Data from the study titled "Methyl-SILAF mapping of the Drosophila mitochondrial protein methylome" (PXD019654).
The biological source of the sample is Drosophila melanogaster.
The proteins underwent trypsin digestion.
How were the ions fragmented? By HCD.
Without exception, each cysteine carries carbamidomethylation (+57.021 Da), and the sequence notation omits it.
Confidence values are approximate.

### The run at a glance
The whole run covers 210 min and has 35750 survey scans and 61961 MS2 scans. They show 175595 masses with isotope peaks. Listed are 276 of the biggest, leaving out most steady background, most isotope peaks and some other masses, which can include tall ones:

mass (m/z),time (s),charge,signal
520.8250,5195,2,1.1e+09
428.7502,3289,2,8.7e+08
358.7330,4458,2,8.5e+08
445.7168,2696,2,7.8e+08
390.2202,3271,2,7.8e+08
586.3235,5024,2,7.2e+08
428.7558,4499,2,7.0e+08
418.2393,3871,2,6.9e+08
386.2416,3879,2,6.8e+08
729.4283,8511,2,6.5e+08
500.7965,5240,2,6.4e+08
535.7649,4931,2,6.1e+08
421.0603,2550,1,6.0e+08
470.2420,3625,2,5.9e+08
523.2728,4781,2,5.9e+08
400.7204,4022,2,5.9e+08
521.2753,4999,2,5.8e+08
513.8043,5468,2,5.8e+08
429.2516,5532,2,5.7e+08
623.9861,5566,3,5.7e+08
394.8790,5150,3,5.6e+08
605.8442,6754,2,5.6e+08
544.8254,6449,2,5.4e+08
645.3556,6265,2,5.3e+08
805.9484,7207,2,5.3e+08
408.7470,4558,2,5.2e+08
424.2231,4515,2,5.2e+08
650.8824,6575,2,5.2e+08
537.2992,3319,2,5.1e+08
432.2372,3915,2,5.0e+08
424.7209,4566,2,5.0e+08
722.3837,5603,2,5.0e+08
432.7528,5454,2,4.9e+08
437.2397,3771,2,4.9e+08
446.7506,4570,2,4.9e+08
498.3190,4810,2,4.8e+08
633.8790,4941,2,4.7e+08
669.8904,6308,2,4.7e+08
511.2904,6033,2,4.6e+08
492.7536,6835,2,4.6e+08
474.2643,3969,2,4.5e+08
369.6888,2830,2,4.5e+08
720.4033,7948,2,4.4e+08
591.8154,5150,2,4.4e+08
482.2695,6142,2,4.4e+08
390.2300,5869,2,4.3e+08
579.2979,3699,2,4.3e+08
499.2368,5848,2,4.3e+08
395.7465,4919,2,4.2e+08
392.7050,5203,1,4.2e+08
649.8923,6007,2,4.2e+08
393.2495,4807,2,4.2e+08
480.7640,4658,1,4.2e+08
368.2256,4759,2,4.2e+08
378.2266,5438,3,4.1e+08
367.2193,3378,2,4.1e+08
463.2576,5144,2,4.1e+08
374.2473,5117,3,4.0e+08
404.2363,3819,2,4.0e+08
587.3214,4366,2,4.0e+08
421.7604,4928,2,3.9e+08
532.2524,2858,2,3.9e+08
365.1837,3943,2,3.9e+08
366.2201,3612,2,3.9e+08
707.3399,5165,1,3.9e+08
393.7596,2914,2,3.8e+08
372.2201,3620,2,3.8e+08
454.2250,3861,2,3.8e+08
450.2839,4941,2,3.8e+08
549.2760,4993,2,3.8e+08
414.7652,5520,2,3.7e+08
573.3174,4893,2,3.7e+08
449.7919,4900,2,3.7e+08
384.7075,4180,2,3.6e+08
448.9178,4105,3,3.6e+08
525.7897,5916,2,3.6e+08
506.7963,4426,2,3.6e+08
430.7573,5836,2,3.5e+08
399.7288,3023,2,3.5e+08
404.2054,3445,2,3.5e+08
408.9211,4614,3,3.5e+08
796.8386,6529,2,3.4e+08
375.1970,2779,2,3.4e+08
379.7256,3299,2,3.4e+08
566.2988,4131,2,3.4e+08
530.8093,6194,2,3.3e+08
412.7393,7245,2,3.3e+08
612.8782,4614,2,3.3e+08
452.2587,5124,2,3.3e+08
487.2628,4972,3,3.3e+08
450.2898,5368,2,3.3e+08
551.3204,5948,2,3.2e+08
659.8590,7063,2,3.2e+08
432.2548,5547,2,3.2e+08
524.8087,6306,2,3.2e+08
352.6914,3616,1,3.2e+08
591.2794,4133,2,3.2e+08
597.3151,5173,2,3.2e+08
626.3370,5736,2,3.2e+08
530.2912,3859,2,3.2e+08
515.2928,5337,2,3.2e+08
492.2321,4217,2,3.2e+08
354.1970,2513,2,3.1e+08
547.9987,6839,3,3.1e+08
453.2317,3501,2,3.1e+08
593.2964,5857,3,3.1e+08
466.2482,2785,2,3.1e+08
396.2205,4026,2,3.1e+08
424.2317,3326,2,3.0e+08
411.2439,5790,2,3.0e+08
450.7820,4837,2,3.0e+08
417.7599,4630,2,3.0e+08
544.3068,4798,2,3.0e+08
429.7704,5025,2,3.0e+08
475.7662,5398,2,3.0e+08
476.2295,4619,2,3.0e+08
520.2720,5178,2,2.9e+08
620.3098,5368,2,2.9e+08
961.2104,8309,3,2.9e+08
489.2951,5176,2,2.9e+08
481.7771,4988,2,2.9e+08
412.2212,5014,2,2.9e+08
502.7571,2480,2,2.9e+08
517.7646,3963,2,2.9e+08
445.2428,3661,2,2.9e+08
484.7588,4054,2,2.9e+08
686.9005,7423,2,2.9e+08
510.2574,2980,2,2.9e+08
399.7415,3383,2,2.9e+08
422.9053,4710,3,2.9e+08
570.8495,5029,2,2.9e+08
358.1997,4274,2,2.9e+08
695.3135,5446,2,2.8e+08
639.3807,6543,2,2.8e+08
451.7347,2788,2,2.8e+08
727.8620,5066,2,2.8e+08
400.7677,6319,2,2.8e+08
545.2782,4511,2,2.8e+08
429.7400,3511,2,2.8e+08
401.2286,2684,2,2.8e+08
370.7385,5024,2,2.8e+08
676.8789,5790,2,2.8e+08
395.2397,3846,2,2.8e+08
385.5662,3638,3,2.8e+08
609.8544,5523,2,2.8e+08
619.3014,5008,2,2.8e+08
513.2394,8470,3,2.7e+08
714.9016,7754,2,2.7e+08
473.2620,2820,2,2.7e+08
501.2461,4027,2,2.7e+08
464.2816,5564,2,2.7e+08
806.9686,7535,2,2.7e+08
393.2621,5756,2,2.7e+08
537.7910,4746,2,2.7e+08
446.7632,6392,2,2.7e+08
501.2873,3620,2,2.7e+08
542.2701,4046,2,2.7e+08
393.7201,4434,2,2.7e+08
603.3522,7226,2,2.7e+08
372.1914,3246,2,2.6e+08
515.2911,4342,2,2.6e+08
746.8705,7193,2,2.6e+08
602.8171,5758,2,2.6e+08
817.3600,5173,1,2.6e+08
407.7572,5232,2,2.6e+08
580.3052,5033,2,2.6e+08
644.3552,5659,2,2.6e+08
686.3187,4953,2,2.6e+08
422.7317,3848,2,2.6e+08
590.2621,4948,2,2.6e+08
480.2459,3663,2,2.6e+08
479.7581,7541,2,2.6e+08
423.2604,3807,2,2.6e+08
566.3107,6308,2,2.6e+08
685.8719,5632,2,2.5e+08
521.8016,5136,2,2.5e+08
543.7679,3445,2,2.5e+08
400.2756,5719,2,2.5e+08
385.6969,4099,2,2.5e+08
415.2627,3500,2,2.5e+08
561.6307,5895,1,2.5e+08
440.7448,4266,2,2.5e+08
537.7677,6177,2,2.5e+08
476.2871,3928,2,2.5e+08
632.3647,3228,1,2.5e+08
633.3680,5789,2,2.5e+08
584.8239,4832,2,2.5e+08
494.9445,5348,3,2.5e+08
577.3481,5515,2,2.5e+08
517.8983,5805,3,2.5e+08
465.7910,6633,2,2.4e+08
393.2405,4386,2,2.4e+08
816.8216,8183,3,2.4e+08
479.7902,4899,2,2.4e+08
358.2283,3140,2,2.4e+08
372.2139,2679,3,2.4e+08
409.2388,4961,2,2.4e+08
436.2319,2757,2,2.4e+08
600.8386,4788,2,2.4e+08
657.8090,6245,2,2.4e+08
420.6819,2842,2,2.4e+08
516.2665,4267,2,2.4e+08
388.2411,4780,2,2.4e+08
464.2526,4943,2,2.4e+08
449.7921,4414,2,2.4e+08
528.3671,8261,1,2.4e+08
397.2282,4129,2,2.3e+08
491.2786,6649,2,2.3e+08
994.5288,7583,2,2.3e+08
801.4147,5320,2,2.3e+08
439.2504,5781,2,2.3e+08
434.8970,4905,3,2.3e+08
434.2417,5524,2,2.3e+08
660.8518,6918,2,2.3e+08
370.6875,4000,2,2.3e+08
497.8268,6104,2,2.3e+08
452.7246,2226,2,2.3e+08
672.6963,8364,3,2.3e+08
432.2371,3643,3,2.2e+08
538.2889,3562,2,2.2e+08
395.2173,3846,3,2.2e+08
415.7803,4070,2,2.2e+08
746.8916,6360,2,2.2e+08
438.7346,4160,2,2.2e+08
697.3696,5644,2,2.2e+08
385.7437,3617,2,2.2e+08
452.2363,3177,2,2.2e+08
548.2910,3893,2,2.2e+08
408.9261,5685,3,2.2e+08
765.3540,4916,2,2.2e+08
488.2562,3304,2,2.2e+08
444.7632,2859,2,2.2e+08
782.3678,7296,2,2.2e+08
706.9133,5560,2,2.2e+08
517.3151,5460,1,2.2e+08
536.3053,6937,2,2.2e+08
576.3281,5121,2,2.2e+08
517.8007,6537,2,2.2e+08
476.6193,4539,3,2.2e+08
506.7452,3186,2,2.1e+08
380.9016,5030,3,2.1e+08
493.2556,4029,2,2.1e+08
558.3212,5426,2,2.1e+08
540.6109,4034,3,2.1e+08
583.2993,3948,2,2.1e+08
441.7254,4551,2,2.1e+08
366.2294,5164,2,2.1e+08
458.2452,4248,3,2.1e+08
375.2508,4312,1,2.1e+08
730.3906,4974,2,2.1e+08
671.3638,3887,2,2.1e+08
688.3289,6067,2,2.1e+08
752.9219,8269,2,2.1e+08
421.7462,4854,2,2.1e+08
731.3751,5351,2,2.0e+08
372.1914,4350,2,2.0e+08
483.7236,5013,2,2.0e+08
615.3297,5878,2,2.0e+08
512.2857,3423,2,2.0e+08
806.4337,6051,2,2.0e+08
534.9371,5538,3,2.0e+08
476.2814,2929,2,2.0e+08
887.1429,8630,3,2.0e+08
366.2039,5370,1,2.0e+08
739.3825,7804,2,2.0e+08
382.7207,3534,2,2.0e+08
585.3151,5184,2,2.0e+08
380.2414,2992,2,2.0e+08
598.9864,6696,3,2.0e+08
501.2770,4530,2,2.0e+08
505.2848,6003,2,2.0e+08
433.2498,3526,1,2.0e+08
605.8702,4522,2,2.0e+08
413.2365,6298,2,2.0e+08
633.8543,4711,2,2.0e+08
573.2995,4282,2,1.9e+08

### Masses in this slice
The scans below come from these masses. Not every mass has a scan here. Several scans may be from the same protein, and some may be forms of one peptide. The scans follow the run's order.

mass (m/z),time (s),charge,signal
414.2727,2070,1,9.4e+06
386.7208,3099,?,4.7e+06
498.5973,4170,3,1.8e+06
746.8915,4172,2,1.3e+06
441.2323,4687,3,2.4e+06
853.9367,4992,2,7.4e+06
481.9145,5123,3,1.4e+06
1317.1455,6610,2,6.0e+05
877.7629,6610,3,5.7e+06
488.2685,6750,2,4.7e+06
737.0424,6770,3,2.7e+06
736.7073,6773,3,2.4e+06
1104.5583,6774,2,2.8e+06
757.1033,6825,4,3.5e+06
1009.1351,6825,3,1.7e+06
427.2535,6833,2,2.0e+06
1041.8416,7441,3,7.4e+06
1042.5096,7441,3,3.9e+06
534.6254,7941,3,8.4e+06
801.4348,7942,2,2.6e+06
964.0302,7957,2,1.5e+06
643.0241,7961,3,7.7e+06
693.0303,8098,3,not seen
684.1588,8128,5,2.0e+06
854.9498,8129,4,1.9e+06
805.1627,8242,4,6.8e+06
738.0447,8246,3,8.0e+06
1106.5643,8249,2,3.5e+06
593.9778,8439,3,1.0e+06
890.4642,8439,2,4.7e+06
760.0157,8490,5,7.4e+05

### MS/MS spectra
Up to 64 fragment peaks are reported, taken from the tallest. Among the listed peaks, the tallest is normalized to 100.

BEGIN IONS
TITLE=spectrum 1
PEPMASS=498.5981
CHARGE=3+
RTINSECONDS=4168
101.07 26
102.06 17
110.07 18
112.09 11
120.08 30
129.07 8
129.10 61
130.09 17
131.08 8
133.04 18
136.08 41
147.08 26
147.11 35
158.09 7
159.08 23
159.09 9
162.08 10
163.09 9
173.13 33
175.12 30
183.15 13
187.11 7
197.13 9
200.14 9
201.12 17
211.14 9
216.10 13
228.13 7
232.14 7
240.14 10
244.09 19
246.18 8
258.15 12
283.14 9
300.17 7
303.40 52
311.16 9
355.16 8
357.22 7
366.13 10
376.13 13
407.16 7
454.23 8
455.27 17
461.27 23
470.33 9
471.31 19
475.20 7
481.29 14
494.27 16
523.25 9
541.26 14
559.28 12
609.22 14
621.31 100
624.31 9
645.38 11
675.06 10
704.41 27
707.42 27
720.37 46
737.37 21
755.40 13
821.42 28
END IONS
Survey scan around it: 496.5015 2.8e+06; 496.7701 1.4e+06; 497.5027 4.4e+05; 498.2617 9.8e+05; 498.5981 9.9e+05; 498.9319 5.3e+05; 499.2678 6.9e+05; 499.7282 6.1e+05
Likeliest peptide: EKDVSITVCSQVK isolated at M+1 99%
Source protein: Alpha-aminoadipic semialdehyde synthase, mitochondrial (BEST:CK02318, Q6NP53)
Peaks accounted for:
m/z 101.07: Imm-Q
m/z 102.06: a1
m/z 129.10: y1-H2O
m/z 130.09: y1-NH3
m/z 133.04: Imm-C(cam)
m/z 147.11: y1
m/z 240.14: b2-H2O
m/z 246.18: y2
m/z 258.15: b2
m/z 311.16: y5^2+
m/z 355.16: b3-H2O
m/z 357.22: y3-NH3
m/z 376.13: internal CSQ
m/z 454.23: b4-H2O
m/z 461.27: y4
m/z 475.20: internal VCSQ
m/z 541.26: b5-H2O
m/z 559.28: b5
m/z 621.31: y5
m/z 624.31: b11^2+
m/z 720.37: y6
m/z 755.40: b7-H2O
m/z 821.42: y7

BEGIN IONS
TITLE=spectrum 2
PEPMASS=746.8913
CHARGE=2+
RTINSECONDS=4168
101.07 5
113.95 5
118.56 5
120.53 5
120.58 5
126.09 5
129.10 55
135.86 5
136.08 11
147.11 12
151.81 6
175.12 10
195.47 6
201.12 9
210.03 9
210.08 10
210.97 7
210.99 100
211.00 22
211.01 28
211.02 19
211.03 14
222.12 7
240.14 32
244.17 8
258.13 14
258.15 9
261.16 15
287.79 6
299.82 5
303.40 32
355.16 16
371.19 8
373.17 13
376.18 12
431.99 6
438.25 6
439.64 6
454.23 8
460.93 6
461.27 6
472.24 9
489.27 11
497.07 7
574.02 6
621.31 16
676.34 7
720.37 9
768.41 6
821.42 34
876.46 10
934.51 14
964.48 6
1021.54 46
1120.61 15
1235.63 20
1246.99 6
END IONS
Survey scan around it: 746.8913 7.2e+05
Likeliest peptide: EKDVSITVCSQVK 99%
Source protein: Alpha-aminoadipic semialdehyde synthase, mitochondrial (BEST:CK02318, Q6NP53)
Peaks accounted for:
m/z 101.07: Imm-Q
m/z 129.10: y1-H2O
m/z 147.11: y1
m/z 240.14: b2-H2O
m/z 258.15: b2
m/z 355.16: b3-H2O
m/z 373.17: b3
m/z 454.23: b4-H2O
m/z 461.27: y4
m/z 472.24: b4
m/z 621.31: y5
m/z 720.37: y6
m/z 821.42: y7
m/z 934.51: y8
m/z 1021.54: y9
m/z 1120.61: y10
m/z 1235.63: y11

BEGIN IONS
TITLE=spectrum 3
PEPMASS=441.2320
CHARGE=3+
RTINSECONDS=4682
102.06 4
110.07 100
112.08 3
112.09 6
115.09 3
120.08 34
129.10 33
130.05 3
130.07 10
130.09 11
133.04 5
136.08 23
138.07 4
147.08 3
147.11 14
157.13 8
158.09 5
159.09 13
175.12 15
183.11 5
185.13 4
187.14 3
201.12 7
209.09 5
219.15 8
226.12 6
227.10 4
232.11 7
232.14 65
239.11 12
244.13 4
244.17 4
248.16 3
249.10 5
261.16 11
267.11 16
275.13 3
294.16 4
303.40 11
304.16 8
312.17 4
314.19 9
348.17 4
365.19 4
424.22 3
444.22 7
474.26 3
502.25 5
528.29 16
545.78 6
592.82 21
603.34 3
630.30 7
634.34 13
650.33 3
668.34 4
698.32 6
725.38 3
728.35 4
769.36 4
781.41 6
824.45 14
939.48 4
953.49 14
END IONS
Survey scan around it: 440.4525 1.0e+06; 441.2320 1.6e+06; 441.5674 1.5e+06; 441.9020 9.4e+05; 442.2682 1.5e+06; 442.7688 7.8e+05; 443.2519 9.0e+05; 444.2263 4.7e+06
Likeliest peptide: HEVGIRWPDGR 99%
Source protein: Alpha-aminoadipic semialdehyde synthase, mitochondrial (BEST:CK02318, Q6NP53)
Peaks accounted for:
m/z 102.06: Imm-E
m/z 110.07: Imm-H
m/z 112.09: Imm-R-NH3
m/z 158.09: y1-NH3
m/z 159.09: Imm-W
m/z 175.12: y1
m/z 232.14: y2
m/z 239.11: a2
m/z 249.10: b2-H2O
m/z 267.11: b2
m/z 348.17: b3-H2O
m/z 444.22: y4
m/z 528.29: y9^2+
m/z 545.78: b9^2+
m/z 592.82: y10^2+
m/z 630.30: y5
m/z 939.48: y8-NH3

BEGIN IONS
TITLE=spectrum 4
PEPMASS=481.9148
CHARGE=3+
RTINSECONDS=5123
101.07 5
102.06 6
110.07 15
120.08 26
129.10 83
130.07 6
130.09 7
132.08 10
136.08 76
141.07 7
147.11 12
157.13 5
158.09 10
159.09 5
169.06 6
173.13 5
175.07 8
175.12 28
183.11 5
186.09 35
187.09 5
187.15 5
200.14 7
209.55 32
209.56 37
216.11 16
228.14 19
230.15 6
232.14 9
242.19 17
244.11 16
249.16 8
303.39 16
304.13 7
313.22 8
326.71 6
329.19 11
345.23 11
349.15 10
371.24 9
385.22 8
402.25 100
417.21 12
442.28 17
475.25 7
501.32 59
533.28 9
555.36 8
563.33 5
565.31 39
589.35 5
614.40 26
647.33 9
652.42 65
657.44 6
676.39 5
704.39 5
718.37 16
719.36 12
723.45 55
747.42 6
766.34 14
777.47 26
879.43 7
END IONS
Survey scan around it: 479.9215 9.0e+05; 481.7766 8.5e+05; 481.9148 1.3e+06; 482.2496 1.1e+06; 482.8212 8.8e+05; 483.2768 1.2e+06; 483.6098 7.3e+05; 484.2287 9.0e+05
Likeliest peptide: DSTKYGNLYGLGR 99%
Source protein: Alpha-aminoadipic semialdehyde synthase, mitochondrial (BEST:CK02318, Q6NP53)
Peaks accounted for:
m/z 136.08: Imm-Y
m/z 158.09: y1-NH3
m/z 175.07: a2
m/z 175.12: y1
m/z 228.14: internal GLG
m/z 232.14: y2
m/z 345.23: y3
m/z 385.22: y4-NH3
m/z 402.25: y4
m/z 565.31: y5
m/z 766.34: b7
m/z 879.43: b8
Probably mixed in: ANYIVGGLR/2 at m/z 481.78, with b2 186.09, b3 349.15, y5 501.32, y6 614.40, y7 777.47

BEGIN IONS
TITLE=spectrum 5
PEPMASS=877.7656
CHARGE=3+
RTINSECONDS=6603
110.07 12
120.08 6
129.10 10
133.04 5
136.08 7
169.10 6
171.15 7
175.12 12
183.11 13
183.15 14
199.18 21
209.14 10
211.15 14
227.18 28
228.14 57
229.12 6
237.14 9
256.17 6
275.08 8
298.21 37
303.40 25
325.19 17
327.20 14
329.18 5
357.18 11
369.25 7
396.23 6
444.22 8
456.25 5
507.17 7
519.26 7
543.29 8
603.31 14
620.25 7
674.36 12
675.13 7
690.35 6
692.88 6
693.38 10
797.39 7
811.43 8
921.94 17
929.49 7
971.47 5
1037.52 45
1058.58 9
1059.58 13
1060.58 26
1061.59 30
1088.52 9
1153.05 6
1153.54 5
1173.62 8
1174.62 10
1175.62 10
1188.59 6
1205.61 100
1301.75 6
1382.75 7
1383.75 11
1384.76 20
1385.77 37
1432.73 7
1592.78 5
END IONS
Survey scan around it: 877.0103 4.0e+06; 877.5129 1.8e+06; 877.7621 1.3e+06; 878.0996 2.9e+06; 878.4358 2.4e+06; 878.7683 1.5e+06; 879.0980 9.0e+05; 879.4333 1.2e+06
Likeliest peptide: GAVVESFVSYCGGLPAPEHSNNALR 99%
Source protein: Alpha-aminoadipic semialdehyde synthase, mitochondrial (BEST:CK02318, Q6NP53)
Peaks accounted for:
m/z 110.07: Imm-H
m/z 120.08: Imm-F
m/z 133.04: Imm-C(cam)
m/z 136.08: Imm-Y
m/z 169.10: internal PA
m/z 175.12: y1
m/z 183.15: internal LP-CO
m/z 211.15: internal LP
m/z 228.14: b3
m/z 229.12: internal VE
m/z 275.08: internal CGG
m/z 325.19: internal GGLP
m/z 327.20: b4
m/z 456.25: b5
m/z 519.26: y9^2+
m/z 603.31: y11^2+
m/z 674.36: y6
m/z 690.35: b7
m/z 811.43: y7
m/z 921.94: y17^2+
m/z 971.47: y18^2+
m/z 1037.52: y9
m/z 1088.52: y20^2+
m/z 1153.05: y21^2+
m/z 1188.59: y11-NH3
m/z 1205.61: y11
m/z 1432.73: y14
m/z 1592.78: y15

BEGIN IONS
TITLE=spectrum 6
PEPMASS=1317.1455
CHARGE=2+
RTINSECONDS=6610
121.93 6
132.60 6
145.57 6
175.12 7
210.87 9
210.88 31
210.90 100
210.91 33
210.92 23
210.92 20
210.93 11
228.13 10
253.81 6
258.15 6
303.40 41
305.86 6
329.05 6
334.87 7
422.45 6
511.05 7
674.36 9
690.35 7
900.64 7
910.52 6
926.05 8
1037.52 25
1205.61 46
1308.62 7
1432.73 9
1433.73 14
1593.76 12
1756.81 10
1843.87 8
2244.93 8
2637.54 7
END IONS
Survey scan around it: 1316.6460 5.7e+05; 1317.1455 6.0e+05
Likeliest peptide: GAVVESFVSYCGGLPAPEHSNNALR isolated at M+2 90%
Source protein: Alpha-aminoadipic semialdehyde synthase, mitochondrial (BEST:CK02318, Q6NP53)
Peaks accounted for:
m/z 175.12: y1
m/z 228.13: b3
m/z 674.36: y6
m/z 690.35: b7
m/z 1037.52: y9
m/z 1205.61: y11
m/z 1432.73: y14
m/z 1433.73: y14 isotope

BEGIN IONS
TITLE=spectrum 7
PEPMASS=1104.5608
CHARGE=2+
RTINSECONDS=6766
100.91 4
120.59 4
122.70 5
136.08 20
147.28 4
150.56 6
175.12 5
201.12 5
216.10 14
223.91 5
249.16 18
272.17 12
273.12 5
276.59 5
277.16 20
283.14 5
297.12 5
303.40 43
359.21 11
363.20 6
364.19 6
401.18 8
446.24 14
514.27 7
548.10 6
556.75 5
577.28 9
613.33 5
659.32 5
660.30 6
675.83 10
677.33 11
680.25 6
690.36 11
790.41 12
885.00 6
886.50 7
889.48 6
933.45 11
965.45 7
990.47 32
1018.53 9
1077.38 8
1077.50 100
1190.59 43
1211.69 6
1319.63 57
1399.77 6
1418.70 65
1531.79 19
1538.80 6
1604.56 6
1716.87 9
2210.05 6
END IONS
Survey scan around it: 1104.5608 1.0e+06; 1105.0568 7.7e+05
Likeliest peptide: YLSQGQIVEISGGGELMSSPR 99%
Source protein: Alpha-aminoadipic semialdehyde synthase, mitochondrial (BEST:CK02318, Q6NP53)
Peaks accounted for:
m/z 136.08: Imm-Y
m/z 175.12: y1
m/z 201.12: internal LS
m/z 216.10: internal SQ
m/z 249.16: a2
m/z 272.17: y2
m/z 273.12: internal SQG
m/z 277.16: b2
m/z 359.21: y3
m/z 364.19: b3
m/z 401.18: internal SQGQ
m/z 446.24: y4
m/z 577.28: y5
m/z 659.32: b6-H2O
m/z 660.30: b6-NH3
m/z 677.33: b6
m/z 690.36: y6
m/z 790.41: b7
m/z 889.48: b8
m/z 933.45: y9
m/z 990.47: y10
m/z 1018.53: b9
m/z 1077.50: y11
m/z 1190.59: y12
m/z 1319.63: y13
m/z 1418.70: y14
m/z 1531.79: y15
m/z 1716.87: y17

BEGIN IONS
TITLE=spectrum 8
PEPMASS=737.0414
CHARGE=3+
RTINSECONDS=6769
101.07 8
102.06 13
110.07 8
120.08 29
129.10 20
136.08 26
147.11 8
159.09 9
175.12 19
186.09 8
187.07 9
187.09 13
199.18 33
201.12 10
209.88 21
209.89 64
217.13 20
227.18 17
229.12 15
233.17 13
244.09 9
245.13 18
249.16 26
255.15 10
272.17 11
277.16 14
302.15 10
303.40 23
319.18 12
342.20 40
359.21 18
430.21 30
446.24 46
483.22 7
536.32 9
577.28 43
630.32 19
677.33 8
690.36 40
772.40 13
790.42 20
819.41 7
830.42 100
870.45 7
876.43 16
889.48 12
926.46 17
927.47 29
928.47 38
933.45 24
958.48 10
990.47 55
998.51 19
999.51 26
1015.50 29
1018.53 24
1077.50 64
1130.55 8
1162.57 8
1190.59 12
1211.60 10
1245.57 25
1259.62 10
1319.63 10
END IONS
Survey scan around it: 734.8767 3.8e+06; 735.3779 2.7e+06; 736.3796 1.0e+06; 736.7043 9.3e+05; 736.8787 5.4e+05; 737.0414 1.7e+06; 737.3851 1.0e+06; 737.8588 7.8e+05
Likeliest peptide: YLSQGQIVEISGGGELMSSPR isolated at M+1 99%
Source protein: Alpha-aminoadipic semialdehyde synthase, mitochondrial (BEST:CK02318, Q6NP53)
Peaks accounted for:
m/z 101.07: Imm-Q
m/z 102.06: Imm-E
m/z 136.08: Imm-Y
m/z 175.12: y1
m/z 186.09: internal QG
m/z 187.07: internal GE
m/z 201.12: internal LS
m/z 229.12: internal VE
m/z 244.09: internal GGE
m/z 249.16: a2
m/z 255.15: y2-NH3
m/z 272.17: y2
m/z 277.16: b2
m/z 342.20: internal IVE
m/z 359.21: y3
m/z 446.24: y4
m/z 577.28: y5
m/z 677.33: b6
m/z 690.36: y6
m/z 772.40: b7-H2O
m/z 790.42: b7
m/z 819.41: y7
m/z 830.42: y16^2+
m/z 876.43: y8
m/z 889.48: b8
m/z 933.45: y9
m/z 990.47: y10
m/z 1018.53: b9
m/z 1077.50: y11
m/z 1190.59: y12
m/z 1319.63: y13

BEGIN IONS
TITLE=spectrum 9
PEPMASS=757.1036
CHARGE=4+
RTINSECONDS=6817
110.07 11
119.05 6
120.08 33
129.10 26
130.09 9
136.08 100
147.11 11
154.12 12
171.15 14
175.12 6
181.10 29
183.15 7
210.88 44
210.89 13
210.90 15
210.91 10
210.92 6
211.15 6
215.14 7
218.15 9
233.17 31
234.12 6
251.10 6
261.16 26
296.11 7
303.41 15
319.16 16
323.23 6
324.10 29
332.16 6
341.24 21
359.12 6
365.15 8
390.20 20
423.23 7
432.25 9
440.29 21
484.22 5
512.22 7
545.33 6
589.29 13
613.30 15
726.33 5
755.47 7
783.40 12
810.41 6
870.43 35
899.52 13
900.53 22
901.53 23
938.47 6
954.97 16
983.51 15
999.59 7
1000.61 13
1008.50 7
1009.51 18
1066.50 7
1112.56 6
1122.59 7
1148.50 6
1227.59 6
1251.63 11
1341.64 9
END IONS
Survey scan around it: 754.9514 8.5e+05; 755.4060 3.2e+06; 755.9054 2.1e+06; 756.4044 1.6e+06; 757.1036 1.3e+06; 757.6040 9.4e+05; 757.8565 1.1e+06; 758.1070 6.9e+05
Likeliest peptide: YCVAEGTHMVTASYLNDEISGLHEEAK isolated at M+1 90%
Source protein: Alpha-aminoadipic semialdehyde synthase, mitochondrial (BEST:CK02318, Q6NP53)
Peaks accounted for:
m/z 110.07: Imm-H
m/z 129.10: y1-H2O
m/z 130.09: y1-NH3
m/z 136.08: Imm-Y
m/z 147.11: y1
m/z 218.15: y2
m/z 296.11: a2
m/z 324.10: b2
m/z 359.12: internal NDE
m/z 613.30: y5
m/z 783.40: y7
m/z 870.43: y8
m/z 983.51: y9
m/z 1112.56: y10
m/z 1148.50: b10
m/z 1227.59: y11
m/z 1341.64: y12

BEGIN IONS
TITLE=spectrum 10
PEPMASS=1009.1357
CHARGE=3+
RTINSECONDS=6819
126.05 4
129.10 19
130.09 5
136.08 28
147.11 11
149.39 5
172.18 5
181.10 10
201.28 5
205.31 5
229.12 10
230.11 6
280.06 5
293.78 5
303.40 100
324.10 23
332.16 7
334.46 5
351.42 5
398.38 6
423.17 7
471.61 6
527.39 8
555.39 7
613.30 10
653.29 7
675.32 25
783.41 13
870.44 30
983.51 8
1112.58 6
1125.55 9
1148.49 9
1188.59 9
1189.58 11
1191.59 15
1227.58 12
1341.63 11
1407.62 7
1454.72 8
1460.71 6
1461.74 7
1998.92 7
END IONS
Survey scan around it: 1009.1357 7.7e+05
Likeliest peptide: YCVAEGTHMVTASYLNDEISGLHEEAK isolated at M+1 99%
Source protein: Alpha-aminoadipic semialdehyde synthase, mitochondrial (BEST:CK02318, Q6NP53)
Peaks accounted for:
m/z 129.10: y1-H2O
m/z 130.09: y1-NH3
m/z 136.08: Imm-Y
m/z 147.11: y1
m/z 324.10: b2
m/z 423.17: b3
m/z 613.30: y5
m/z 783.41: y7
m/z 870.44: y8
m/z 983.51: y9
m/z 1112.58: y10
m/z 1148.49: b10
m/z 1227.58: y11
m/z 1341.63: y12
m/z 1407.62: b13
m/z 1454.72: y13

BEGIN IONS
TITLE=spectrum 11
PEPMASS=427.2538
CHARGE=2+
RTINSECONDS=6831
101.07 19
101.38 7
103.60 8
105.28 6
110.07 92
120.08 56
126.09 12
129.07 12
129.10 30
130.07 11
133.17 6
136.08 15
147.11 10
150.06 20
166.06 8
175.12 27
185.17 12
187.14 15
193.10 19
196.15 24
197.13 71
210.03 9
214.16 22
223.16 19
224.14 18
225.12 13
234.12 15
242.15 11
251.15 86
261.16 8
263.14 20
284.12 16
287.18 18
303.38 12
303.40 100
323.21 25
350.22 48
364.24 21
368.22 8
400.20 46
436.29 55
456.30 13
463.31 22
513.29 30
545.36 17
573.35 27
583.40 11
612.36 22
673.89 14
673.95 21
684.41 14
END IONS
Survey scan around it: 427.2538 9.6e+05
Likeliest peptide: QLVIHLM 99%
Source protein: Alpha-aminoadipic semialdehyde synthase, mitochondrial (BEST:CK02318, Q6NP53)
Peaks accounted for:
m/z 101.07: a1
m/z 110.07: Imm-H
m/z 150.06: y1
m/z 214.16: a2
m/z 224.14: b2-H2O
m/z 225.12: b2-NH3
m/z 242.15: b2
m/z 263.14: y2
m/z 287.18: b5-H2O^2+
m/z 323.21: b3-H2O
m/z 350.22: internal VIH
m/z 364.24: internal IHL
m/z 400.20: y3
m/z 436.29: b4-H2O
m/z 463.31: internal LVIH
m/z 513.29: y4
m/z 573.35: b5-H2O
m/z 612.36: y5

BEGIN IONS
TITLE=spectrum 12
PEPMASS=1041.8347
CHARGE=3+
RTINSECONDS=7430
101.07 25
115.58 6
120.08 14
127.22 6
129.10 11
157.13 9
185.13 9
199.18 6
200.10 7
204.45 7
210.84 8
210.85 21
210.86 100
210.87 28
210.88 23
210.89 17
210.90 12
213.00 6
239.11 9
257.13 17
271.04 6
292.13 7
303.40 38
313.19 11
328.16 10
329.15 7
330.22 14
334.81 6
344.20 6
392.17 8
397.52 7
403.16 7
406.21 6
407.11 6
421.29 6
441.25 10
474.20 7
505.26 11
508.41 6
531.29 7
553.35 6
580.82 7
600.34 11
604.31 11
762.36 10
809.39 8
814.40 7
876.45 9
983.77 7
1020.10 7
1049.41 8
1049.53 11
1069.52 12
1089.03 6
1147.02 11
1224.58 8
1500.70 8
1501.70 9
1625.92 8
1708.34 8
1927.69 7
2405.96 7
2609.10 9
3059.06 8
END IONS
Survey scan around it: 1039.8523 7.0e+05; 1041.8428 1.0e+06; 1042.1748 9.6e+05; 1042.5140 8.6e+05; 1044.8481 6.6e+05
Likeliest peptide: LAQQYAGVDSVYLDVNESTGHLQELCGR isolated at M+1 90%
Source protein: Alpha-aminoadipic semialdehyde synthase, mitochondrial (BEST:CK02318, Q6NP53)
Peaks accounted for:
m/z 101.07: Imm-Q
m/z 157.13: a2
m/z 185.13: b2
m/z 313.19: b3
m/z 392.17: y3
m/z 441.25: b4
m/z 505.26: y4
m/z 604.31: b5
m/z 762.36: y6
m/z 814.40: b8-NH3
m/z 1069.52: y9
m/z 1089.03: y19^2+
m/z 1224.58: y22^2+
m/z 1500.70: y13
m/z 1501.70: y13 isotope

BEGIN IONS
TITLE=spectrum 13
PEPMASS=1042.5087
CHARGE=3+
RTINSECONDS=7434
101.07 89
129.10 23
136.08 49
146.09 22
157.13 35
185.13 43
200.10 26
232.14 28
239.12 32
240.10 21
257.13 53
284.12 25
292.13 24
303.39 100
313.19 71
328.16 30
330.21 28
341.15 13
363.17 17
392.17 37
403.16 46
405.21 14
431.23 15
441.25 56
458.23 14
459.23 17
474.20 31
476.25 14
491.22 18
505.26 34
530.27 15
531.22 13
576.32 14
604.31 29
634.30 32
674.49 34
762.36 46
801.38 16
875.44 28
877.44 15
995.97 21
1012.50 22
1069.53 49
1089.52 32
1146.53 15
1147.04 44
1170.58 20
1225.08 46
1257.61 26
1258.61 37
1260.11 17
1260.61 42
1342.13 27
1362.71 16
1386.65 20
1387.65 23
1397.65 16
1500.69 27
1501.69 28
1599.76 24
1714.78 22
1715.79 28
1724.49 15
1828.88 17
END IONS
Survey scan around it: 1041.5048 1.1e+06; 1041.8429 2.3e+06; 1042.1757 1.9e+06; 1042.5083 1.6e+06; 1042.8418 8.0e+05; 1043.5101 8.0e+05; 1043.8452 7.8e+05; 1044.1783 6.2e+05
Likeliest peptide: LAQQYAGVDSVYLDVNESTGHLQELCGR isolated at M+3 55% / LAQQYAGVDSVYLDVN[Deamidated]ESTGHLQELCGR isolated at M+2 40%
A deamidated peptide is hard to tell from a heavier isotope of the unmodified one.
Source protein: Alpha-aminoadipic semialdehyde synthase, mitochondrial (BEST:CK02318, Q6NP53)
Fragments explained for the first candidate:
m/z 101.07: Imm-Q
m/z 136.08: Imm-Y
m/z 157.13: a2
m/z 185.13: b2
m/z 232.14: y2
m/z 292.13: internal YAG
m/z 313.19: b3
m/z 328.16: internal AQQ
m/z 363.17: internal QYA
m/z 392.17: y3
m/z 441.25: b4
m/z 491.22: internal AQQY
m/z 505.26: y4
m/z 531.22: internal QELC
m/z 576.32: a5
m/z 604.31: b5
m/z 634.30: y5
m/z 762.36: y6
m/z 875.44: y7
m/z 995.97: y17^2+
m/z 1012.50: y8
m/z 1069.53: y9
m/z 1146.53: y20^2+
m/z 1147.04: y20^2+ isotope
m/z 1170.58: y10
m/z 1257.61: y11
m/z 1258.61: y11 isotope
m/z 1260.11: y23^2+
m/z 1260.61: y23^2+ isotope
m/z 1386.65: y12
m/z 1387.65: y12 isotope
m/z 1500.69: y13
m/z 1501.69: y13 isotope
m/z 1599.76: y14
m/z 1714.78: y15
m/z 1715.79: y15 isotope

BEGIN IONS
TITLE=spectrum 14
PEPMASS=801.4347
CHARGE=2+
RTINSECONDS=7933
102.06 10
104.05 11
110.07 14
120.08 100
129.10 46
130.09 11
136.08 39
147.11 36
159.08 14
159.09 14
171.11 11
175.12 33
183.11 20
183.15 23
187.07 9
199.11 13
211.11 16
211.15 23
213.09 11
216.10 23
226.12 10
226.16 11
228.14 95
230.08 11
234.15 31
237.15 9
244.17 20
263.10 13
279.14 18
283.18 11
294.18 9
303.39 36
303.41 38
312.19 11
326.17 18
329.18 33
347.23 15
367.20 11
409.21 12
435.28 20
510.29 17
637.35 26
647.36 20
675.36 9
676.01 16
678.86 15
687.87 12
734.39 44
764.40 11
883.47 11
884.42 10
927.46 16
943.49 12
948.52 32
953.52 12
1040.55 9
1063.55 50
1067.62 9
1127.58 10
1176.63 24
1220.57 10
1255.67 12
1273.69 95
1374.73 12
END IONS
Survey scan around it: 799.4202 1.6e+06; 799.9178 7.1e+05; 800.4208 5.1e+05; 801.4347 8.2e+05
Likeliest peptide: LNTPLDTLSHYLSK 99%
Source protein: Alpha-aminoadipic semialdehyde synthase, mitochondrial (BEST:CK02318, Q6NP53)
Peaks accounted for:
m/z 110.07: Imm-H
m/z 129.10: y1-H2O
m/z 130.09: y1-NH3
m/z 136.08: Imm-Y
m/z 147.11: y1
m/z 171.11: internal TP-CO
m/z 183.15: internal PL-CO
m/z 199.11: internal TP
m/z 211.11: b2-NH3
m/z 211.15: internal PL
m/z 216.10: internal NT
m/z 228.14: b2
m/z 234.15: y2
m/z 294.18: internal TPL-H2O
m/z 312.19: internal TPL
m/z 326.17: internal PLD
m/z 329.18: b3
m/z 347.23: y3
m/z 409.21: b4-NH3
m/z 510.29: y4
m/z 637.35: y11^2+
m/z 647.36: y5
m/z 678.86: y12-H2O^2+
m/z 687.87: y12^2+
m/z 734.39: y6
m/z 948.52: y8
m/z 1063.55: y9
m/z 1176.63: y10
m/z 1255.67: y11-H2O
m/z 1273.69: y11
m/z 1374.73: y12

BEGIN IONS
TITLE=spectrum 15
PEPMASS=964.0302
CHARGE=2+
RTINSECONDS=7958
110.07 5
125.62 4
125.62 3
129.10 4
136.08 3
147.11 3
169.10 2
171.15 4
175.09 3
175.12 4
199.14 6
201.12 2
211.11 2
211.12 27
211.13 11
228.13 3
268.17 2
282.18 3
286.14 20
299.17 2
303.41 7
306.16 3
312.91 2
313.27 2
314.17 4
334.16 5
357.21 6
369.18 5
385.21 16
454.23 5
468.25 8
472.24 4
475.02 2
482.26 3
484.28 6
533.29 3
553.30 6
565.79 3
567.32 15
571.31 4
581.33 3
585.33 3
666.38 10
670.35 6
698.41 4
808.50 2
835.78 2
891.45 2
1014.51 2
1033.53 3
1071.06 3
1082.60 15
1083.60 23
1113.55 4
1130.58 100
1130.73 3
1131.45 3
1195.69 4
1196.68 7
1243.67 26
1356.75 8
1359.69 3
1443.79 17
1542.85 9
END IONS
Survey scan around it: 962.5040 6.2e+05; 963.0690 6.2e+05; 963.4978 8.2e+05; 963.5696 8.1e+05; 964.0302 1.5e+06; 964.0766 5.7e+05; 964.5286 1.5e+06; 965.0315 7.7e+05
Likeliest peptide: ADVVVSLLPYSLHGMVAR 99%
Source protein: Alpha-aminoadipic semialdehyde synthase, mitochondrial (BEST:CK02318, Q6NP53)
Peaks accounted for:
m/z 110.07: Imm-H
m/z 136.08: Imm-Y
m/z 171.15: internal VV-CO
m/z 175.12: y1
m/z 199.14: internal VV
m/z 201.12: internal SL
m/z 286.14: b3
m/z 314.17: internal DVV
m/z 357.21: a4
m/z 385.21: b4
m/z 484.28: b5
m/z 533.29: y5
m/z 553.30: b6-H2O
m/z 565.79: y10^2+
m/z 571.31: b6
m/z 666.38: b7-H2O
m/z 670.35: y6
m/z 1033.53: y9
m/z 1113.55: y10-NH3
m/z 1130.58: y10
m/z 1243.67: y11
m/z 1356.75: y12
m/z 1443.79: y13
m/z 1542.85: y14

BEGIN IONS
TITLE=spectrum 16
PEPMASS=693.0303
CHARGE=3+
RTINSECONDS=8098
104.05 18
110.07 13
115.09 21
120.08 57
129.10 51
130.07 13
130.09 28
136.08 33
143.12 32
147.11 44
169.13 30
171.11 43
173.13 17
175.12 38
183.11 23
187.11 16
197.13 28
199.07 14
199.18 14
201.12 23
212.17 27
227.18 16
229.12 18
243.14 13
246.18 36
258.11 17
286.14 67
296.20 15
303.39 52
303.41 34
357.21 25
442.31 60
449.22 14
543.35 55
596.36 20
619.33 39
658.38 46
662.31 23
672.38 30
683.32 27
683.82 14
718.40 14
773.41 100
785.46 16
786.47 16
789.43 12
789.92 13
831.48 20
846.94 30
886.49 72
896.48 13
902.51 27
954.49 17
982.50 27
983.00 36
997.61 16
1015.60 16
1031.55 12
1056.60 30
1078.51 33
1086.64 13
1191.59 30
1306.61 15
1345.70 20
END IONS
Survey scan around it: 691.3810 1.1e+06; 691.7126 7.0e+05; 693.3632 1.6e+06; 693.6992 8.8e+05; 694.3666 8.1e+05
Likeliest peptide: IGDVDGIESLGLLDDTPVVK plus a sodium ion in place of a proton (+21.982 Da), site not determined 90%
Source protein: Alpha-aminoadipic semialdehyde synthase, mitochondrial (BEST:CK02318, Q6NP53)
Peaks accounted for:
m/z 129.10: y1-H2O
m/z 130.09: y1-NH3
m/z 143.12: a2
m/z 147.11: y1
m/z 169.13: internal PV-CO
m/z 171.11: b2
m/z 173.13: y3^2+
m/z 183.11: internal SL-H2O
m/z 197.13: internal PV
m/z 199.18: internal LL-CO
m/z 201.12: internal SL
m/z 227.18: internal LL
m/z 229.12: internal LD
m/z 246.18: y2
m/z 286.14: b3
m/z 296.20: internal PVV
m/z 442.31: y4
m/z 543.35: y5
m/z 658.38: y6
m/z 773.41: y7
m/z 789.43: y15^2+
m/z 789.92: y15^2+ isotope
m/z 846.94: y16^2+
m/z 886.49: y8
m/z 896.48: y17^2+
m/z 982.50: y19^2+
m/z 983.00: y19^2+ isotope
m/z 1056.60: y10
m/z 1078.51: b11
m/z 1191.59: b12

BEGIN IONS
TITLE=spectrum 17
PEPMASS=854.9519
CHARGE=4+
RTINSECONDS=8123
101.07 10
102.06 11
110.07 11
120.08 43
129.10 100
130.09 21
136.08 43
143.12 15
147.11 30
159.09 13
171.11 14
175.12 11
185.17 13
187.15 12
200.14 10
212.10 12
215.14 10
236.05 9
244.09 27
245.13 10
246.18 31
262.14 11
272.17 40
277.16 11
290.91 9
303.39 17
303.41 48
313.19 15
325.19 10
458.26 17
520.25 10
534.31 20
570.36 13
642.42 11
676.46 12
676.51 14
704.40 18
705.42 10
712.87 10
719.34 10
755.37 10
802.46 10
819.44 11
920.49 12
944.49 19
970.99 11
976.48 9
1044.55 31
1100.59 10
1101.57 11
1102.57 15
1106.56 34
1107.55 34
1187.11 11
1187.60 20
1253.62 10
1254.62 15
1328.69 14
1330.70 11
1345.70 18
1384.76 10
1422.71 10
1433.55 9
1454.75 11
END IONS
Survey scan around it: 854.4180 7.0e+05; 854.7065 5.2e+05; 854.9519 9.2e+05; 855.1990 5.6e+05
Likeliest peptide: AKGVTIMNEVGLDPGIDHLLALECIHEVQDK isolated at M+2 90%
Source protein: Alpha-aminoadipic semialdehyde synthase, mitochondrial (BEST:CK02318, Q6NP53)
Peaks accounted for:
m/z 101.07: Imm-Q
m/z 102.06: Imm-E
m/z 110.07: Imm-H
m/z 129.10: y1-H2O
m/z 130.09: y1-NH3
m/z 147.11: y1
m/z 200.14: b2
m/z 245.13: y4^2+
m/z 262.14: y2
m/z 570.36: b6
m/z 755.37: y6
m/z 944.49: b9
m/z 1100.59: b11
m/z 1328.69: b13
m/z 1330.70: b25^2+
m/z 1454.75: y12

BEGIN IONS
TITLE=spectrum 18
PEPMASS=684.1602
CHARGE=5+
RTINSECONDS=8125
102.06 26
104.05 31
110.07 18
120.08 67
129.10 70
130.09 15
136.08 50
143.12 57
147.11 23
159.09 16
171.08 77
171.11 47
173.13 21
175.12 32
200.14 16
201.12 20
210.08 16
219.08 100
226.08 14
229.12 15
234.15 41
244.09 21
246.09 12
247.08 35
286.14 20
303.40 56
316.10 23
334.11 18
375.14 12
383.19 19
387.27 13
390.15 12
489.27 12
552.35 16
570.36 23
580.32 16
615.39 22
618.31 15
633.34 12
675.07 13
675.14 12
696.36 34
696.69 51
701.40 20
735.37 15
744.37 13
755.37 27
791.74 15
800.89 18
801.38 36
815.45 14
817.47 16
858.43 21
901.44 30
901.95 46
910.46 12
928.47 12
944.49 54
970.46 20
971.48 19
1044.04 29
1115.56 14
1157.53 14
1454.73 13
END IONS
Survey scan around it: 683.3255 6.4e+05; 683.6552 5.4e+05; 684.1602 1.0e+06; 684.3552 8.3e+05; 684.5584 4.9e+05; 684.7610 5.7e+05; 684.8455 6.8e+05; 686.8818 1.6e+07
Likeliest peptide: AKGVTIMNEVGLDPGIDHLLALECIHEVQDK isolated at M+2 90%
Source protein: Alpha-aminoadipic semialdehyde synthase, mitochondrial (BEST:CK02318, Q6NP53)
Peaks accounted for:
m/z 102.06: Imm-E
m/z 104.05: Imm-M
m/z 110.07: Imm-H
m/z 120.08: b3-H2O^2+
m/z 129.10: y1-H2O
m/z 130.09: y1-NH3
m/z 147.11: y1
m/z 200.14: b2
m/z 286.14: internal EVG
m/z 375.14: internal MNE
m/z 383.19: internal GLDP
m/z 489.27: y4
m/z 552.35: b6-H2O
m/z 570.36: b6
m/z 618.31: y5
m/z 633.34: internal PGIDHL
m/z 696.36: y18^3+
m/z 696.69: y18^3+ isotope
m/z 701.40: b7
m/z 755.37: y6
m/z 815.45: b8
m/z 901.95: y15-NH3^2+
m/z 910.46: y15^2+
m/z 944.49: b9
m/z 1044.04: y18^2+
m/z 1157.53: y9
m/z 1454.73: y12

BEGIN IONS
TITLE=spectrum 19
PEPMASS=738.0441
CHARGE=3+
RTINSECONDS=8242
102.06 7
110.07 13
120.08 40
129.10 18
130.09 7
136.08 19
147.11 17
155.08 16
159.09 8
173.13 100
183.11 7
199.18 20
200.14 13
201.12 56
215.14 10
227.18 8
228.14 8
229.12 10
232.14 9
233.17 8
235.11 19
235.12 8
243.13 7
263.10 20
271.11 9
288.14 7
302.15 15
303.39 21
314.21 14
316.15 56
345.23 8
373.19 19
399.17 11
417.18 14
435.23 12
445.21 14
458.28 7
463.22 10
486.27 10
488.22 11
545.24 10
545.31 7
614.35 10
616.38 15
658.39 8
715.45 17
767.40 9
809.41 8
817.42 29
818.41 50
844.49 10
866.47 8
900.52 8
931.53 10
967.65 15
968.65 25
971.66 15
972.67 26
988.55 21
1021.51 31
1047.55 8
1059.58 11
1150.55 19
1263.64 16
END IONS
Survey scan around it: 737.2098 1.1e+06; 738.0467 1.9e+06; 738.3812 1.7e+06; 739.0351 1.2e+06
Likeliest peptide: SLDFLPGFALEGFPNRDSTK isolated at M+1 90%
Source protein: Alpha-aminoadipic semialdehyde synthase, mitochondrial (BEST:CK02318, Q6NP53)
Peaks accounted for:
m/z 102.06: Imm-E
m/z 120.08: Imm-F
m/z 129.10: y1-H2O
m/z 130.09: y1-NH3
m/z 147.11: y1
m/z 155.08: internal PG
m/z 173.13: a2
m/z 183.11: b2-H2O
m/z 201.12: b2
m/z 215.14: internal LE-CO
m/z 229.12: internal LD
m/z 235.11: internal DF-CO
m/z 243.13: internal LE
m/z 263.10: internal DF
m/z 302.15: internal PGF
m/z 316.15: b3
m/z 373.19: internal PGFA
m/z 435.23: a4
m/z 445.21: b4-H2O
m/z 463.22: b4
m/z 486.27: internal PGFAL
m/z 809.41: y15-H2O^2+
m/z 817.42: y7
m/z 818.41: y15^2+
m/z 1021.51: y9
m/z 1150.55: y10
m/z 1263.64: y11

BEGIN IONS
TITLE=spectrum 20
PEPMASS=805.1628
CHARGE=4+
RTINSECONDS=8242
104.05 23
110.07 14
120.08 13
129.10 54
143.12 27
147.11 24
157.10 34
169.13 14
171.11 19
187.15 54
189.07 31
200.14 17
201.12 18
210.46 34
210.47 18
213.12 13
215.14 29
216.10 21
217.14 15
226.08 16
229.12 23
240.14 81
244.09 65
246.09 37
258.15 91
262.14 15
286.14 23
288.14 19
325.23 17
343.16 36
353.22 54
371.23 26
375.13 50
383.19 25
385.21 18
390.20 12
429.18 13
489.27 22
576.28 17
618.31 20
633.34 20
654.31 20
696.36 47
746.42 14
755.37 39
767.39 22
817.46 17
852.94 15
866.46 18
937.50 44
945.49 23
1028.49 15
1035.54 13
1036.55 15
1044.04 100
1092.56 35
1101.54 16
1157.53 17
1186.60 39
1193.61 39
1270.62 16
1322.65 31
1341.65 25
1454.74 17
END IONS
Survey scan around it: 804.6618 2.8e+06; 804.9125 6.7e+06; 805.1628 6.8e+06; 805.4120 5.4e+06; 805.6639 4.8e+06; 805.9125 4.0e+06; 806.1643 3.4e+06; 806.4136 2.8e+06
Likeliest peptide: GVTIMNEVGLDPGIDHLLALECIHEVQDK isolated at M+2 95%
Source protein: Alpha-aminoadipic semialdehyde synthase, mitochondrial (BEST:CK02318, Q6NP53)
Peaks accounted for:
m/z 104.05: Imm-M
m/z 110.07: Imm-H
m/z 129.10: a2
m/z 143.12: internal GL-CO
m/z 147.11: y1
m/z 157.10: b2
m/z 171.11: internal GL
m/z 187.15: internal TI-CO
m/z 201.12: internal VT
m/z 215.14: internal TI
m/z 216.10: internal NE-CO
m/z 226.08: internal NE-H2O
m/z 229.12: internal EV
m/z 240.14: b3-H2O
m/z 244.09: internal NE
m/z 246.09: internal MN
m/z 258.15: b3
m/z 262.14: y2
m/z 286.14: internal EVG
m/z 343.16: internal NEV
m/z 353.22: b4-H2O
m/z 371.23: b4
m/z 375.13: internal MNE
m/z 383.19: internal GLDP
m/z 385.21: internal VGLD
m/z 390.20: y3
m/z 489.27: y4
m/z 618.31: y5
m/z 633.34: internal PGIDHL
m/z 696.36: y18^3+
m/z 755.37: y6
m/z 852.94: y14^2+
m/z 1028.49: y8
m/z 1044.04: y18^2+
m/z 1101.54: y19^2+
m/z 1157.53: y9
m/z 1186.60: y21^2+
m/z 1270.62: y10
m/z 1341.65: y11
m/z 1454.74: y12

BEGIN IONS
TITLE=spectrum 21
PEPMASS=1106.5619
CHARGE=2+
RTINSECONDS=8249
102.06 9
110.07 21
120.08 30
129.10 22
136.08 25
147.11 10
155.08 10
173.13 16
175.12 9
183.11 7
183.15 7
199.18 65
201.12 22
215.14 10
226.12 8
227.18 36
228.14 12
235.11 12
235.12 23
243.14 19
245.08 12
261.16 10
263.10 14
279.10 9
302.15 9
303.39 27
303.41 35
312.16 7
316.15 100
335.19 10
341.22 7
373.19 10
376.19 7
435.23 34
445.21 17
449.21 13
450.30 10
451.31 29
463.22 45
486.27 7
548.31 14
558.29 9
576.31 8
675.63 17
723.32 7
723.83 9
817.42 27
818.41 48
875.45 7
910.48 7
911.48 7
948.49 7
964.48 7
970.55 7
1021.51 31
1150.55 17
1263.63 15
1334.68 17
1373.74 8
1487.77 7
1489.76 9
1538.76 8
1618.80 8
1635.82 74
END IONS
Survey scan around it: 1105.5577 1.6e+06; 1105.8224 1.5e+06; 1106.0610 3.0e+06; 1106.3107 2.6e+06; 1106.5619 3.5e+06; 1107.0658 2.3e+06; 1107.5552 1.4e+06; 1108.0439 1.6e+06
Likeliest peptide: SLDFLPGFALEGFPNRDSTK isolated at M+1 99%
Source protein: Alpha-aminoadipic semialdehyde synthase, mitochondrial (BEST:CK02318, Q6NP53)
Peaks accounted for:
m/z 102.06: Imm-E
m/z 120.08: Imm-F
m/z 129.10: y1-H2O
m/z 147.11: y1
m/z 155.08: internal PG
m/z 173.13: a2
m/z 183.11: b2-H2O
m/z 201.12: b2
m/z 215.14: internal LE-CO
m/z 235.11: internal DF-CO
m/z 243.14: internal LE
m/z 261.16: internal FL
m/z 263.10: internal DF
m/z 302.15: internal PGF
m/z 316.15: b3
m/z 335.19: y3
m/z 373.19: internal PGFA
m/z 376.19: internal LDF
m/z 435.23: a4
m/z 445.21: b4-H2O
m/z 463.22: b4
m/z 486.27: internal PGFAL
m/z 548.31: a5
m/z 558.29: b5-H2O
m/z 576.31: b5
m/z 817.42: y7
m/z 818.41: y15^2+
m/z 948.49: b9
m/z 964.48: y8
m/z 1021.51: y9
m/z 1150.55: y10
m/z 1263.63: y11
m/z 1334.68: y12
m/z 1538.76: y14
m/z 1618.80: y15-NH3
m/z 1635.82: y15

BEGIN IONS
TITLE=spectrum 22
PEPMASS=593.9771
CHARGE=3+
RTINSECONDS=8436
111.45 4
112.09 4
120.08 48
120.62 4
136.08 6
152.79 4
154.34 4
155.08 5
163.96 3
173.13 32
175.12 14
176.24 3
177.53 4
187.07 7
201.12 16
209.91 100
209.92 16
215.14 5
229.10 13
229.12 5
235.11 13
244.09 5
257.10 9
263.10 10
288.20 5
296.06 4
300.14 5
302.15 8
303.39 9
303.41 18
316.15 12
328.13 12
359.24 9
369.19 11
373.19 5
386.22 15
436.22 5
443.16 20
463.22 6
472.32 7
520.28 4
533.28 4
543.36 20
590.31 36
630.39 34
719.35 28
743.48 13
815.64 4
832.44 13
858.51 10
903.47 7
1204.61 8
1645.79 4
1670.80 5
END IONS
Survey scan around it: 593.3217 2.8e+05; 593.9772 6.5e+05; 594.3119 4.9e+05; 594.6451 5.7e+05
Likeliest peptide: SLDFLPGFALEGFPNR 99%
Source protein: Alpha-aminoadipic semialdehyde synthase, mitochondrial (BEST:CK02318, Q6NP53)
Peaks accounted for:
m/z 112.09: Imm-R-NH3
m/z 120.08: Imm-F
m/z 173.13: a2
m/z 175.12: y1
m/z 201.12: b2
m/z 302.15: internal PGF
m/z 316.15: b3
m/z 369.19: y3-NH3
m/z 373.19: internal PGFA
m/z 386.22: y3
m/z 463.22: b4
m/z 533.28: y4
m/z 590.31: y5
m/z 719.35: y6
m/z 832.44: y7
m/z 903.47: y8
m/z 1204.61: y11

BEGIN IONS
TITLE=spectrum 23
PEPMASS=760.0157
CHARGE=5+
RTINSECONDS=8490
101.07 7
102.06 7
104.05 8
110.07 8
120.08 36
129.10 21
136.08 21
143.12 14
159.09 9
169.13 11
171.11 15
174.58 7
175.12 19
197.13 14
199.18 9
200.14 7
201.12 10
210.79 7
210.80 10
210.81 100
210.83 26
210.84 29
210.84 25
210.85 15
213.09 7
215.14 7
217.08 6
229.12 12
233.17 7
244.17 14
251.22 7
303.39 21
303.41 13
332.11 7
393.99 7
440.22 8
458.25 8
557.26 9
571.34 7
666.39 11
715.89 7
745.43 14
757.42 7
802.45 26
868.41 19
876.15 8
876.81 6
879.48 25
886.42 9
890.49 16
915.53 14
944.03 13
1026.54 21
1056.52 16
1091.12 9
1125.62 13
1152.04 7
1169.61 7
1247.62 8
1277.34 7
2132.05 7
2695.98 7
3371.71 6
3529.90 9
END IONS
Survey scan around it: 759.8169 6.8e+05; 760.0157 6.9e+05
Likeliest peptide: IGDVDGIESLGLLDDTPVVKLNTPLDTLSHYLSKR isolated at M+2 90%
Source protein: Alpha-aminoadipic semialdehyde synthase, mitochondrial (BEST:CK02318, Q6NP53)
Peaks accounted for:
m/z 102.06: Imm-E
m/z 110.07: Imm-H
m/z 136.08: Imm-Y
m/z 143.12: a2
m/z 171.11: b2
m/z 175.12: y1
m/z 332.11: internal DDT
m/z 557.26: b6
m/z 666.39: y5
m/z 868.41: b9-H2O
m/z 879.48: y15^2+
m/z 886.42: b9
m/z 890.49: y7
m/z 1056.52: b11
m/z 1091.12: y19^2+
m/z 1169.61: b12

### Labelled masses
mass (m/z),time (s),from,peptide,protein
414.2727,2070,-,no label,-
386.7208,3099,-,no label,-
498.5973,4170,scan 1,EKDVSITVCSQVK isolated at M+1,"Alpha-aminoadipic semialdehyde synthase, mitochondrial (Q6NP53)"
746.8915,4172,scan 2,EKDVSITVCSQVK,"Alpha-aminoadipic semialdehyde synthase, mitochondrial (Q6NP53)"
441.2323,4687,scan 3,HEVGIRWPDGR,"Alpha-aminoadipic semialdehyde synthase, mitochondrial (Q6NP53)"
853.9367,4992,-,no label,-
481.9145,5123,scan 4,DSTKYGNLYGLGR,"Alpha-aminoadipic semialdehyde synthase, mitochondrial (Q6NP53)"
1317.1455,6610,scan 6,GAVVESFVSYCGGLPAPEHSNNALR isolated at M+2,"Alpha-aminoadipic semialdehyde synthase, mitochondrial (Q6NP53)"
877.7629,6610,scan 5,GAVVESFVSYCGGLPAPEHSNNALR,"Alpha-aminoadipic semialdehyde synthase, mitochondrial (Q6NP53)"
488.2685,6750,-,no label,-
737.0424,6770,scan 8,YLSQGQIVEISGGGELMSSPR isolated at M+1,"Alpha-aminoadipic semialdehyde synthase, mitochondrial (Q6NP53)"
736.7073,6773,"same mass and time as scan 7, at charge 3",YLSQGQIVEISGGGELMSSPR,"Alpha-aminoadipic semialdehyde synthase, mitochondrial (Q6NP53)"
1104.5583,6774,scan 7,YLSQGQIVEISGGGELMSSPR,"Alpha-aminoadipic semialdehyde synthase, mitochondrial (Q6NP53)"
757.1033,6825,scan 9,YCVAEGTHMVTASYLNDEISGLHEEAK isolated at M+1,"Alpha-aminoadipic semialdehyde synthase, mitochondrial (Q6NP53)"
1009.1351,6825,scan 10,YCVAEGTHMVTASYLNDEISGLHEEAK isolated at M+1,"Alpha-aminoadipic semialdehyde synthase, mitochondrial (Q6NP53)"
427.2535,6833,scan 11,QLVIHLM,"Alpha-aminoadipic semialdehyde synthase, mitochondrial (Q6NP53)"
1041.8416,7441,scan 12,LAQQYAGVDSVYLDVNESTGHLQELCGR isolated at M+1,"Alpha-aminoadipic semialdehyde synthase, mitochondrial (Q6NP53)"
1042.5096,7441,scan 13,LAQQYAGVDSVYLDVNESTGHLQELCGR isolated at M+3 (uncertain),"Alpha-aminoadipic semialdehyde synthase, mitochondrial (Q6NP53)"
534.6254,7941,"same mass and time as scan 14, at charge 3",LNTPLDTLSHYLSK,"Alpha-aminoadipic semialdehyde synthase, mitochondrial (Q6NP53)"
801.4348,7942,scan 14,LNTPLDTLSHYLSK,"Alpha-aminoadipic semialdehyde synthase, mitochondrial (Q6NP53)"
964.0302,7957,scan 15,ADVVVSLLPYSLHGMVAR,"Alpha-aminoadipic semialdehyde synthase, mitochondrial (Q6NP53)"
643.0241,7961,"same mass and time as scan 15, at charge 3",ADVVVSLLPYSLHGMVAR,"Alpha-aminoadipic semialdehyde synthase, mitochondrial (Q6NP53)"
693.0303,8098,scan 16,IGDVDGIESLGLLDDTPVVK with a sodium ion in place of a proton (+21.982 Da); the site is not settled,"Alpha-aminoadipic semialdehyde synthase, mitochondrial (Q6NP53)"
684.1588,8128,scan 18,AKGVTIMNEVGLDPGIDHLLALECIHEVQDK isolated at M+2,"Alpha-aminoadipic semialdehyde synthase, mitochondrial (Q6NP53)"
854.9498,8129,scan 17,AKGVTIMNEVGLDPGIDHLLALECIHEVQDK isolated at M+2,"Alpha-aminoadipic semialdehyde synthase, mitochondrial (Q6NP53)"
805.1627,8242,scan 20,GVTIMNEVGLDPGIDHLLALECIHEVQDK isolated at M+2,"Alpha-aminoadipic semialdehyde synthase, mitochondrial (Q6NP53)"
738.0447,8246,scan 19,SLDFLPGFALEGFPNRDSTK isolated at M+1,"Alpha-aminoadipic semialdehyde synthase, mitochondrial (Q6NP53)"
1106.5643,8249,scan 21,SLDFLPGFALEGFPNRDSTK isolated at M+1,"Alpha-aminoadipic semialdehyde synthase, mitochondrial (Q6NP53)"
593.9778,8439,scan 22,SLDFLPGFALEGFPNR,"Alpha-aminoadipic semialdehyde synthase, mitochondrial (Q6NP53)"
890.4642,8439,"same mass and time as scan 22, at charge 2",SLDFLPGFALEGFPNR,"Alpha-aminoadipic semialdehyde synthase, mitochondrial (Q6NP53)"
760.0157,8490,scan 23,IGDVDGIESLGLLDDTPVVKLNTPLDTLSHYLSKR isolated at M+2,"Alpha-aminoadipic semialdehyde synthase, mitochondrial (Q6NP53)"

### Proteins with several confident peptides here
- Scans 1, 2, 3, 4, 5, 6, 7, 8, 9, 10, 11, 12, 13, 14, 15, 16, 17, 18, 19, 20, 21, 22 and 23: 16 peptides of Alpha-aminoadipic semialdehyde synthase, mitochondrial (BEST:CK02318, Q6NP53). These scans cover residues 541-553, 559-687, 707-756, 803-809, 829-863 and 878-888 of its 964 residues.